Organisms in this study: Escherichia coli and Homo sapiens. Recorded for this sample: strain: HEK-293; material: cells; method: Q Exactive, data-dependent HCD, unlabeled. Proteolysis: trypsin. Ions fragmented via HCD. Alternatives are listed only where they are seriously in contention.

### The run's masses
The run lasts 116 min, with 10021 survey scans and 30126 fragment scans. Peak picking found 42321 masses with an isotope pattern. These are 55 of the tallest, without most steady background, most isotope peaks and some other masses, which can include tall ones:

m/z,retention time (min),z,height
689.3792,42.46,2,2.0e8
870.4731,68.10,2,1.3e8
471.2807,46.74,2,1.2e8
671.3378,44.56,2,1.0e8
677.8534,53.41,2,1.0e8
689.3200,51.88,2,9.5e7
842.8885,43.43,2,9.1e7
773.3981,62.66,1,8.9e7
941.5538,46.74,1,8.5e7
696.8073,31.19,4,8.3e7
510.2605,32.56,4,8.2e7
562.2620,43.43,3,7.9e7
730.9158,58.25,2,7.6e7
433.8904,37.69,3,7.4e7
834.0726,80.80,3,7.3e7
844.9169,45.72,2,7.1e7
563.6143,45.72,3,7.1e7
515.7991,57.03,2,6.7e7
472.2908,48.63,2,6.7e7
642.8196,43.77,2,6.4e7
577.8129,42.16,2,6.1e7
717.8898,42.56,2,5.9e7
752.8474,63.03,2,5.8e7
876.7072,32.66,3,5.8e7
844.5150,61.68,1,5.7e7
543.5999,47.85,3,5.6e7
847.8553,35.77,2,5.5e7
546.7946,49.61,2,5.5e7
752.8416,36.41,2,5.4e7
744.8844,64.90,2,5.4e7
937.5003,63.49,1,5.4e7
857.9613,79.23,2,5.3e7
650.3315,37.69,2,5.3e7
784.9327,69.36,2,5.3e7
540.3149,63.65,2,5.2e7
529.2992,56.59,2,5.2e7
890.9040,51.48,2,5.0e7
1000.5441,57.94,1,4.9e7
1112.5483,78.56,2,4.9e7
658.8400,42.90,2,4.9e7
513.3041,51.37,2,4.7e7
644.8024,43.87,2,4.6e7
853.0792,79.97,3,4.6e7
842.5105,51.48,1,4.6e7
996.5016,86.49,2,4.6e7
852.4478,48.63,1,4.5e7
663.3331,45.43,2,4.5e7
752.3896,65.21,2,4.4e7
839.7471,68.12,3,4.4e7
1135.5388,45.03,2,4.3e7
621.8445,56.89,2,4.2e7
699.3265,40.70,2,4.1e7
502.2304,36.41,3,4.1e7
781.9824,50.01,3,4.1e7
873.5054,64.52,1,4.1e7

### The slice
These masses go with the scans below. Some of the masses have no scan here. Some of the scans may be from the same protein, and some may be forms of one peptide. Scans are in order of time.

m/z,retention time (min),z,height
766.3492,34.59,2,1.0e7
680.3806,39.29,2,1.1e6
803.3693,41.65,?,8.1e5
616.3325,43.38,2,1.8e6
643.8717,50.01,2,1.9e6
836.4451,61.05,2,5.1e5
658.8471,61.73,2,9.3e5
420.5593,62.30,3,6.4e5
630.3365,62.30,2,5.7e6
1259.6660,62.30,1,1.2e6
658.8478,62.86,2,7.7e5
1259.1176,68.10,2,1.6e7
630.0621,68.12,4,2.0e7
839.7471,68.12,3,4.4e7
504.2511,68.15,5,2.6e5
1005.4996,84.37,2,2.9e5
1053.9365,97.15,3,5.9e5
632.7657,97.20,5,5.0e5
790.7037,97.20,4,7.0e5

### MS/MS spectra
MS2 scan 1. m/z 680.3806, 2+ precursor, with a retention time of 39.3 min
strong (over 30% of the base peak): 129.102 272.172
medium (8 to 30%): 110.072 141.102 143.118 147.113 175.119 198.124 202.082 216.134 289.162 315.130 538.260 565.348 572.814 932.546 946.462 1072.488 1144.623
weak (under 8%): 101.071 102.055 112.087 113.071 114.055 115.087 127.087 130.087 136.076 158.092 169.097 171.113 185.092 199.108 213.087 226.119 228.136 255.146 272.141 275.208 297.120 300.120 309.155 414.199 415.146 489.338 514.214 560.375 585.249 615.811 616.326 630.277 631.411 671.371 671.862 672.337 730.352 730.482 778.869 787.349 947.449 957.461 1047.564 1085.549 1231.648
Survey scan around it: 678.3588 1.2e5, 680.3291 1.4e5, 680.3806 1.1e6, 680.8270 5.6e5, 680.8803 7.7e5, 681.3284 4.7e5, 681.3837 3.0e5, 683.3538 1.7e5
Potential peptides:
  KSPDSDVAATLKK (99%)
Protein: Eukaryotic translation initiation factor 5B (EIF5B, O60841, Homo sapiens)
Identified fragments: {"y1-H2O": 129.102, "y1-NH3": 130.087, "y1": 147.113, "b2-H2O": 198.124, "b2-NH3": 199.108, "b2": 216.134, "y2": 275.208, "SPD internal": 300.120, "PDSD internal": 415.146, "y4": 489.338, "PDSDV internal": 514.214, "y5": 560.375, "y11 2+": 572.814, "PDSDVA internal": 585.249, "y12 2+": 616.326, "b6": 630.277, "y6": 631.411, "precursor-H2O 2+": 671.371, "precursor-NH3 2+": 671.862, "y7": 730.482, "y9": 932.546, "y10": 1047.564, "b11": 1085.549, "y11": 1144.623, "y12": 1231.648}

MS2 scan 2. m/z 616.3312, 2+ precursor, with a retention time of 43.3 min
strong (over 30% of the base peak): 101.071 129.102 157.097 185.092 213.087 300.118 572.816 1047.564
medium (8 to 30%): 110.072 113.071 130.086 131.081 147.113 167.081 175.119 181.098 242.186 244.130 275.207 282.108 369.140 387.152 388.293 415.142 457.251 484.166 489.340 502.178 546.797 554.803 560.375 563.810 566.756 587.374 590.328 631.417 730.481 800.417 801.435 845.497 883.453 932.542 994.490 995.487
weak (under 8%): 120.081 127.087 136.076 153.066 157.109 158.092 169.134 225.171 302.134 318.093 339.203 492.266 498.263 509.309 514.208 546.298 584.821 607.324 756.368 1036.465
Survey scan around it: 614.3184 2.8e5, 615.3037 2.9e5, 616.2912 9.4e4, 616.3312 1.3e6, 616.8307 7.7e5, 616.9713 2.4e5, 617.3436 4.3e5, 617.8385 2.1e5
Relative to scan 1, the neutral mass is about 128.10 Da lighter. Recurring here: scan 1's y2, y4, y5, y6, y7, y9, y10 and y11 2+. Moved by the same mass: that scan's b6 to 502.178 (b5 here).
Potential peptides:
  SPDSDVAATLKK (99%)
Protein: Eukaryotic translation initiation factor 5B (EIF5B, O60841, Homo sapiens)
Identified fragments: {"y1-H2O": 129.102, "y1-NH3": 130.086, "y1": 147.113, "a2": 157.097, "b2-H2O": 167.081, "b2": 185.092, "PD internal": 213.087, "LK internal": 242.186, "AAT internal": 244.130, "y2": 275.207, "b3-H2O": 282.108, "b3": 300.118, "SDV internal": 302.134, "DSD internal": 318.093, "b4-H2O": 369.140, "b4": 387.152, "y3": 388.293, "b5-H2O": 484.166, "y4": 489.340, "b5": 502.178, "y5": 560.375, "y11-H2O 2+": 563.810, "y11 2+": 572.816, "precursor-H2O 2+": 607.324, "y6": 631.417, "y7": 730.481, "y9": 932.542, "y10": 1047.564}

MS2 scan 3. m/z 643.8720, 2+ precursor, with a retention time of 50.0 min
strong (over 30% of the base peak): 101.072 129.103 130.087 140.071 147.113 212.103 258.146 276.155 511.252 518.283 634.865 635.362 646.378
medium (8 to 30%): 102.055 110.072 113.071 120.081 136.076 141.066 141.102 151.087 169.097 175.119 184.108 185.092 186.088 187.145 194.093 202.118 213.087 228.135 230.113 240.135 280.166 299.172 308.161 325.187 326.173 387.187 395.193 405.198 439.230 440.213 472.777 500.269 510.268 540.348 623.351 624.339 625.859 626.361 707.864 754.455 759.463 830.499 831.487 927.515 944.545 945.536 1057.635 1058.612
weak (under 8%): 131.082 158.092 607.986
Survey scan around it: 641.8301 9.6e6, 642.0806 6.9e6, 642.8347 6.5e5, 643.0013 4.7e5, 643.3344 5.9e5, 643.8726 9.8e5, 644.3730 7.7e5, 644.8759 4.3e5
Potential peptides:
  QTLNAIKLEEK (99%)
Protein: Eukaryotic translation initiation factor 5B (EIF5B, O60841, Homo sapiens)
Identified fragments: {"a1": 101.072, "imm E": 102.055, "y1-H2O": 129.103, "y1-NH3": 130.087, "y1": 147.113, "NA-CO internal": 158.092, "NA internal": 186.088, "a2": 202.118, "b2-H2O": 212.103, "b2-NH3": 213.087, "LN internal": 228.135, "b2": 230.113, "y2-H2O": 258.146, "y2": 276.155, "LNA internal": 299.172, "b3-H2O": 325.187, "b3-NH3": 326.173, "y3-H2O": 387.187, "y3": 405.198, "b4-H2O": 439.230, "b4-NH3": 440.213, "y8 2+": 472.777, "y4-H2O": 500.269, "b5-H2O": 510.268, "b5-NH3": 511.252, "y4": 518.283, "b6-H2O": 623.351, "b6-NH3": 624.339, "precursor-H2O 2+": 634.865, "precursor-NH3 2+": 635.362, "y5": 646.378, "y6": 759.463, "y7": 830.499, "y8-NH3": 927.515, "y8": 944.545, "y9": 1057.635}

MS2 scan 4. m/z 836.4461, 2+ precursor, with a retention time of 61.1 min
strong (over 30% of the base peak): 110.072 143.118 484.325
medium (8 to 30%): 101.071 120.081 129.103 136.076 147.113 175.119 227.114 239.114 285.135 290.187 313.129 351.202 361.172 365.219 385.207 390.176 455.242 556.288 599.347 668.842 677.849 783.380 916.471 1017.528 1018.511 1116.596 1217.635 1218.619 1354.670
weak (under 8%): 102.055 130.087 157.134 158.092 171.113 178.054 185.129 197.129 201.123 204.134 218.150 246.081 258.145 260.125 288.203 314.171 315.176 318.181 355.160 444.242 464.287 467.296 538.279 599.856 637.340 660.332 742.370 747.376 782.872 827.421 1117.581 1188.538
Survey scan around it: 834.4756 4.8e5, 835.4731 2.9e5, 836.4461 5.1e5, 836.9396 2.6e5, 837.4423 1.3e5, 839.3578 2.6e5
Potential peptides:
  [Carbamidomethyl]-IFHTVTTTDDPVIR (90%)
Protein: Eukaryotic translation initiation factor 3 subunit D (EIF3D, O15371, Homo sapiens)
Identified fragments: {"imm H": 110.072, "imm F": 120.081, "a1": 143.118, "y1-NH3": 158.092, "b1": 171.113, "y1": 175.119, "PV internal": 197.129, "TV internal": 201.123, "HT internal": 239.114, "FH internal": 285.135, "y2": 288.203, "a2": 290.187, "b2": 318.181, "b3": 455.242, "y4-NH3": 467.296, "y4": 484.325, "b4-H2O": 538.279, "b4": 556.288, "y5": 599.347, "b5-H2O": 637.340, "y12-H2O 2+": 668.842, "y12 2+": 677.849, "y13-H2O 2+": 742.370, "precursor-H2O 2+": 827.421, "y8": 916.471, "y9": 1017.528, "y10": 1116.596, "b10": 1188.538, "y11": 1217.635}

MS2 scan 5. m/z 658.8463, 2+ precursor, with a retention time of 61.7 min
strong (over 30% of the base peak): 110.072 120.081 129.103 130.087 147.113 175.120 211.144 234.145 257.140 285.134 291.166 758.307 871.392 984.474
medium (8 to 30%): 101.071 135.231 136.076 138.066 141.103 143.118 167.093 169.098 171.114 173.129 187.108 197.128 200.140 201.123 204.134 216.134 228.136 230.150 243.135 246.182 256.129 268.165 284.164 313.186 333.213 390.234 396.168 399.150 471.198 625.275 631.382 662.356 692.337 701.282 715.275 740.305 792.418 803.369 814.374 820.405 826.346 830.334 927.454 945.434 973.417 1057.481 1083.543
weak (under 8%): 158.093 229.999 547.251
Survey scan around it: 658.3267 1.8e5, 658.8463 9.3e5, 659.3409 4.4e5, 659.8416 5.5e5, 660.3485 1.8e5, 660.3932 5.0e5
Potential peptides:
  HFE[Carbamidomethyl]ATDILVSK (65%)
  HFEATD[Carbamidomethyl]ILVSK (5%)
  something else (30%)
Protein: Eukaryotic translation initiation factor 5B (EIF5B, O60841, Homo sapiens), if the peptide is right
Identified fragments for the first candidate: {"imm H": 110.072, "imm F": 120.081, "y1-H2O": 129.103, "y1-NH3": 130.087, "y1": 147.113, "VS-H2O internal": 169.098, "VS internal": 187.108, "y2-H2O": 216.134, "y2": 234.145, "a2": 257.140, "b2": 285.134, "y3": 333.213, "b3": 471.198, "b5-H2O": 625.275, "b6-H2O": 740.305, "b6": 758.307, "b7": 871.392, "b8": 984.474, "b9": 1083.543}

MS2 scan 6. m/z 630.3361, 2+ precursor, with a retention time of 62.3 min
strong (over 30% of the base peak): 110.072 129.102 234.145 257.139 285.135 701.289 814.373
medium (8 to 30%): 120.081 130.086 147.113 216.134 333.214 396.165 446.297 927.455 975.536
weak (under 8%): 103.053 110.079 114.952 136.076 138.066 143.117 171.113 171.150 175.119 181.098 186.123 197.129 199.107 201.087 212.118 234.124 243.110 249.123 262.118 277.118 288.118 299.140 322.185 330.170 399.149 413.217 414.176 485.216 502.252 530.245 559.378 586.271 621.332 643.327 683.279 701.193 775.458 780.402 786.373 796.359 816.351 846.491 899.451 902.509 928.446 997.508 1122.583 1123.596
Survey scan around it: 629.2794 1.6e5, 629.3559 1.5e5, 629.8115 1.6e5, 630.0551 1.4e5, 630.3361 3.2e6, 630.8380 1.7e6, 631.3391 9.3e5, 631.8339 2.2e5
Potential peptides:
  HFEATDILVSK (99%)
Protein: Eukaryotic translation initiation factor 5B (EIF5B, O60841, Homo sapiens)
Identified fragments: {"imm H": 110.072, "imm F": 120.081, "y1-H2O": 129.102, "y1-NH3": 130.086, "y1": 147.113, "EA internal": 201.087, "y2-H2O": 216.134, "y2": 234.145, "FE-CO internal": 249.123, "a2": 257.139, "FE internal": 277.118, "b2": 285.135, "ATD internal": 288.118, "y3": 333.214, "b3-H2O": 396.165, "b3": 414.176, "y4": 446.297, "b4": 485.216, "y5": 559.378, "precursor-H2O 2+": 621.332, "b6-H2O": 683.279, "b6": 701.289, "y7": 775.458, "a7": 786.373, "b7-H2O": 796.359, "b7": 814.373, "y8": 846.491, "b8": 927.455, "y9": 975.536}

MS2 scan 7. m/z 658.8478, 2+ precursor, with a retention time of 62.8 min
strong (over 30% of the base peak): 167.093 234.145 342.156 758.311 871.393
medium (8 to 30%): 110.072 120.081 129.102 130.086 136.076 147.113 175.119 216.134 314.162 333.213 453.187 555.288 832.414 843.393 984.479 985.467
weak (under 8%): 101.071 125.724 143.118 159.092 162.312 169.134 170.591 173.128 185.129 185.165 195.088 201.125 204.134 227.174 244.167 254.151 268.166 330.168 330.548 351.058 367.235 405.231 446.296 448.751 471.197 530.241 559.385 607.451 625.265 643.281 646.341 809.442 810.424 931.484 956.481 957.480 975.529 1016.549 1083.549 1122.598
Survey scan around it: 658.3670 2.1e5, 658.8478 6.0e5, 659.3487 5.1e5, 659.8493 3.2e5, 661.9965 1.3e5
Against scan 6, the neutral mass is about 57.02 Da heavier. The peaks in common include that scan's y1, y2, y3, y4, y5 and y9. Moved by the same mass: that scan's b2 to 342.156, b3 to 471.197, b6 to 758.311, b7 to 871.393, b8 to 984.479.
Potential peptides:
  [Carbamidomethyl]-HFEATDILVSK (75%)
  H[Carbamidomethyl]FEATDILVSK (15%)
Protein: Eukaryotic translation initiation factor 5B (EIF5B, O60841, Homo sapiens)
Identified fragments for the first candidate: {"imm H": 110.072, "imm F": 120.081, "y1-H2O": 129.102, "y1-NH3": 130.086, "y1": 147.113, "a1": 167.093, "b1": 195.088, "y2-H2O": 216.134, "IL internal": 227.174, "y2": 234.145, "a2": 314.162, "TDI internal": 330.168, "y3": 333.213, "b2": 342.156, "y4": 446.296, "b3-H2O": 453.187, "b3": 471.197, "y5": 559.385, "b5": 643.281, "b6": 758.311, "b7": 871.393, "a8": 956.481, "y9": 975.529, "b8": 984.479, "b9": 1083.549, "y10": 1122.598}

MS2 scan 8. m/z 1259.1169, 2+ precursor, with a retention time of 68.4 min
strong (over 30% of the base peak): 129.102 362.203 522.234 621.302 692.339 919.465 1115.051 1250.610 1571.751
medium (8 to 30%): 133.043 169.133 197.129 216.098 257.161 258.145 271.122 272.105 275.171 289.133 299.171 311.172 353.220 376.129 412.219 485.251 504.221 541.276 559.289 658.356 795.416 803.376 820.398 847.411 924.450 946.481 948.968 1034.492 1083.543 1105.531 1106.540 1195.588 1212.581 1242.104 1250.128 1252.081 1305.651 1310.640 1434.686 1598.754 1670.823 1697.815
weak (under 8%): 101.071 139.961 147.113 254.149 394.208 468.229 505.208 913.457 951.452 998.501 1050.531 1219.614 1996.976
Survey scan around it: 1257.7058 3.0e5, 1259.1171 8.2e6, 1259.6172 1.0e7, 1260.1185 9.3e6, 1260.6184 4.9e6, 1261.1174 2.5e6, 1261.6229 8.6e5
Potential peptides:
  C[Carbamidomethyl]KPVNTFVHESLADVQAVC[Carbamidomethyl]SQK (99%)
Protein: Ribonuclease pancreatic (RNASE1, P61823, Bos taurus), a common contaminant
Identified fragments: {"imm Q": 101.071, "y1-H2O": 129.102, "a1": 133.043, "y1": 147.113, "PV-CO internal": 169.133, "PV internal": 197.129, "NT internal": 216.098, "y2-H2O": 257.161, "y2-NH3": 258.145, "b2-H2O": 271.122, "b2-NH3": 272.105, "y2": 275.171, "b2": 289.133, "VQA internal": 299.171, "PVN internal": 311.172, "y3": 362.203, "C[Carbamidomethyl]SQ internal": 376.129, "PVNT internal": 412.219, "b4-NH3": 468.229, "b4": 485.251, "y4-H2O": 504.221, "y4-NH3": 505.208, "y4": 522.234, "PVNTF internal": 559.289, "y5": 621.302, "PVNTFV internal": 658.356, "y6": 692.339, "y7-NH3": 803.376, "y7": 820.398, "b7": 847.411, "y8": 919.465, "b8": 946.481, "b17 2+": 948.968, "y17-NH3 2+": 951.452, "b18 2+": 998.501, "y9": 1034.492, "b9": 1083.543, "y10": 1105.531, "y20-NH3 2+": 1106.540, "y20 2+": 1115.051, "b10": 1212.581, "precursor-NH3 2+": 1250.610, "y12": 1305.651, "y13": 1434.686, "y14": 1571.751, "b14": 1598.754, "y15": 1670.823}

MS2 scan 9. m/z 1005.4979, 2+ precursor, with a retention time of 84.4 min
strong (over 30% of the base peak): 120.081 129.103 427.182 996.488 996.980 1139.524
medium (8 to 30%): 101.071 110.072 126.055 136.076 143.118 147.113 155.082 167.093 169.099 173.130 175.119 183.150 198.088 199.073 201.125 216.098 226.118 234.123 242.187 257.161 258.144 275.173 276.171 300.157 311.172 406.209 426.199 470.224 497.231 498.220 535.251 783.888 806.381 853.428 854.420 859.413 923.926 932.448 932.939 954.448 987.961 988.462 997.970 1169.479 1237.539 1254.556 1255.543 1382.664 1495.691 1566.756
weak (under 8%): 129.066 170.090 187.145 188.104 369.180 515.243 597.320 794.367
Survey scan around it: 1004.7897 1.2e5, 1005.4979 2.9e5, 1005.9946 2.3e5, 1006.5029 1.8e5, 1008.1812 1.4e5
Potential peptides:
  QSIDALKDWFRDEMQK (99%)
Protein: Eukaryotic translation initiation factor 5B (EIF5B, O60841, Homo sapiens)
Identified fragments: {"a1": 101.071, "imm F": 120.081, "y1-H2O": 129.103, "y1": 147.113, "SI-CO internal": 173.130, "a2": 188.104, "b2-H2O": 198.088, "b2-NH3": 199.073, "SI internal": 201.125, "b2": 216.098, "LK internal": 242.187, "y2-H2O": 257.161, "y2-NH3": 258.144, "y2": 275.173, "IDA internal": 300.157, "b3-H2O": 311.172, "y3": 406.209, "b4-H2O": 426.199, "b4-NH3": 427.182, "b5-H2O": 497.231, "b5-NH3": 498.220, "b5": 515.243, "y4": 535.251, "y12 2+": 783.888, "b13-NH3 2+": 794.367, "y6": 806.381, "b8-H2O": 853.428, "b8-NH3": 854.420, "b14-H2O 2+": 859.413, "b15-NH3 2+": 923.926, "b15 2+": 932.448, "y15-NH3 2+": 932.939, "precursor-H2O 2+": 996.488, "precursor-NH3 2+": 996.980, "y8": 1139.524, "y9-NH3": 1237.539, "y9": 1254.556, "y10": 1382.664, "y12": 1566.756}

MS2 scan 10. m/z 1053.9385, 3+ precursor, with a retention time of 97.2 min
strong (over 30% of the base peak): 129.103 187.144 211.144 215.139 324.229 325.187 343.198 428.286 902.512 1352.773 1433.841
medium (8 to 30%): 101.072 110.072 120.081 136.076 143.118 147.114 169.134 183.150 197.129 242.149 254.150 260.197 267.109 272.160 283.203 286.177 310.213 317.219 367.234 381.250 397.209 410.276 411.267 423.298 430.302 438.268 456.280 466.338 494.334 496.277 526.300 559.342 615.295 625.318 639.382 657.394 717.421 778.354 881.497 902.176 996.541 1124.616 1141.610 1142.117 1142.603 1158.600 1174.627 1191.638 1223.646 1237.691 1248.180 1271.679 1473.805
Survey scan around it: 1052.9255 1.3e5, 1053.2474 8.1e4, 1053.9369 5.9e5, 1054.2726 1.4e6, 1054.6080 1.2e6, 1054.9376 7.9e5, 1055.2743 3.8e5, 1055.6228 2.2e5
Potential peptides:
  TLAGLPLLVAYKEDEIPVLKDELIHELK (99%)
Protein: Eukaryotic translation initiation factor 5B (EIF5B, O60841, Homo sapiens)
Identified fragments: {"imm H": 110.072, "y1-H2O": 129.103, "imm Y": 136.076, "y1": 147.114, "LP-CO internal": 183.150, "a2": 187.144, "b2-H2O": 197.129, "LP internal": 211.144, "b2": 215.139, "LAG internal": 242.149, "y2": 260.197, "HE internal": 267.109, "b3": 286.177, "IPV internal": 310.213, "LPL internal": 324.229, "b4-H2O": 325.187, "b4": 343.198, "GLPL internal": 381.250, "PLLV internal": 423.298, "a5": 428.286, "b5-H2O": 438.268, "b5": 456.280, "PLLVA internal": 494.334, "y4": 526.300, "y5": 639.382, "PLLVAY internal": 657.394, "y12 2+": 717.421, "y7": 881.497, "y8": 996.541, "y9": 1124.616, "y19 2+": 1141.610, "y19 2+ iso1": 1142.117, "y10": 1237.691, "y23 2+": 1352.773, "y12": 1433.841}

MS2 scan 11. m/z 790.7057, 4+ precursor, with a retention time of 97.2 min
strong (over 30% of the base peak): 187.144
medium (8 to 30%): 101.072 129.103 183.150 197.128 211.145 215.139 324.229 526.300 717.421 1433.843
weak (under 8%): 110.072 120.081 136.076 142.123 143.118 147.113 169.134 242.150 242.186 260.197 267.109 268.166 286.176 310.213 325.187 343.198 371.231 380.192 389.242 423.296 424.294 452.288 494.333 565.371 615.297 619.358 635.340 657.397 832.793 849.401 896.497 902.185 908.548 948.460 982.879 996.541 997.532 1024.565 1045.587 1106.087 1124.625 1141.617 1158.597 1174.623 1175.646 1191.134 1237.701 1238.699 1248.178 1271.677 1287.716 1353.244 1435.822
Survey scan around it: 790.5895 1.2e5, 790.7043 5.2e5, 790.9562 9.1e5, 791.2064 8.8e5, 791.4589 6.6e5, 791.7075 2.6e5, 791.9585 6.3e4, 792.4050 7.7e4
Same neutral mass as scan 10, at another charge and at about the same time. Recurring here: scan 10's y2, y4, y8, y9, y10, y12, y12 2+ and y19 2+.
Potential peptides:
  TLAGLPLLVAYKEDEIPVLKDELIHELK (99%)
Protein: Eukaryotic translation initiation factor 5B (EIF5B, O60841, Homo sapiens)
Identified fragments: {"imm H": 110.072, "y1-H2O": 129.103, "imm Y": 136.076, "y1": 147.113, "LP-CO internal": 183.150, "a2": 187.144, "b2-H2O": 197.128, "LP internal": 211.145, "b2": 215.139, "LAG internal": 242.150, "y2-H2O": 242.186, "y2": 260.197, "HE internal": 267.109, "b3-H2O": 268.166, "b3": 286.176, "IPV internal": 310.213, "LPL internal": 324.229, "b4-H2O": 325.187, "b4": 343.198, "y3-H2O": 371.231, "IHE internal": 380.192, "y3": 389.242, "PLLV internal": 423.296, "PLLVA internal": 494.333, "y4": 526.300, "y10 2+": 619.358, "PLLVAY internal": 657.397, "y12 2+": 717.421, "y23 3+": 902.185, "y8": 996.541, "y17 2+": 1024.565, "y18 2+": 1106.087, "y9": 1124.625, "y19 2+": 1141.617, "y20 2+": 1191.134, "y10": 1237.701, "y21-H2O 2+": 1238.699, "y12": 1433.843}

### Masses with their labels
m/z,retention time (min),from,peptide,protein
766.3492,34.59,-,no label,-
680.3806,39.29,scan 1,KSPDSDVAATLKK,EIF5B
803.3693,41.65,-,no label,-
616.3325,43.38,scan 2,SPDSDVAATLKK,EIF5B
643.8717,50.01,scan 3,QTLNAIKLEEK,EIF5B
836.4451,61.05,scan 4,[Carbamidomethyl]-IFHTVTTTDDPVIR,EIF3D
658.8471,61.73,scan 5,HFE[Carbamidomethyl]ATDILVSK (uncertain),"EIF5B, if the peptide is right"
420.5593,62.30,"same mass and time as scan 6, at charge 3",HFEATDILVSK,EIF5B
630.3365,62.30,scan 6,HFEATDILVSK,EIF5B
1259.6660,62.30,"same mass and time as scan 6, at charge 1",HFEATDILVSK,EIF5B
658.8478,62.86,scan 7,[Carbamidomethyl]-HFEATDILVSK (site uncertain),EIF5B
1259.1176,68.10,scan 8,C[Carbamidomethyl]KPVNTFVHESLADVQAVC[Carbamidomethyl]SQK,"RNASE1 of Bos taurus, a contaminant"
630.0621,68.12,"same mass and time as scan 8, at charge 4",C[Carbamidomethyl]KPVNTFVHESLADVQAVC[Carbamidomethyl]SQK,"RNASE1 of Bos taurus, a contaminant"
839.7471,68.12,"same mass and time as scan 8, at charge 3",C[Carbamidomethyl]KPVNTFVHESLADVQAVC[Carbamidomethyl]SQK,"RNASE1 of Bos taurus, a contaminant"
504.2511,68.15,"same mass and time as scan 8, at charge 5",C[Carbamidomethyl]KPVNTFVHESLADVQAVC[Carbamidomethyl]SQK,"RNASE1 of Bos taurus, a contaminant"
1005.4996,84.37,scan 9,QSIDALKDWFRDEMQK,EIF5B
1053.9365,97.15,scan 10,TLAGLPLLVAYKEDEIPVLKDELIHELK,EIF5B
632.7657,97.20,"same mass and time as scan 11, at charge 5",TLAGLPLLVAYKEDEIPVLKDELIHELK,EIF5B
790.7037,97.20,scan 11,TLAGLPLLVAYKEDEIPVLKDELIHELK,EIF5B

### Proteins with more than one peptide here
- Scans 1, 2, 3, 6, 7, 9, 10 and 11: 6 peptides of Eukaryotic translation initiation factor 5B (EIF5B, O60841, Homo sapiens). These scans cover residues 766-778, 941-979, 1175-1185 and 1189-1204 of its 1220 residues. Scan 5 may belong here too.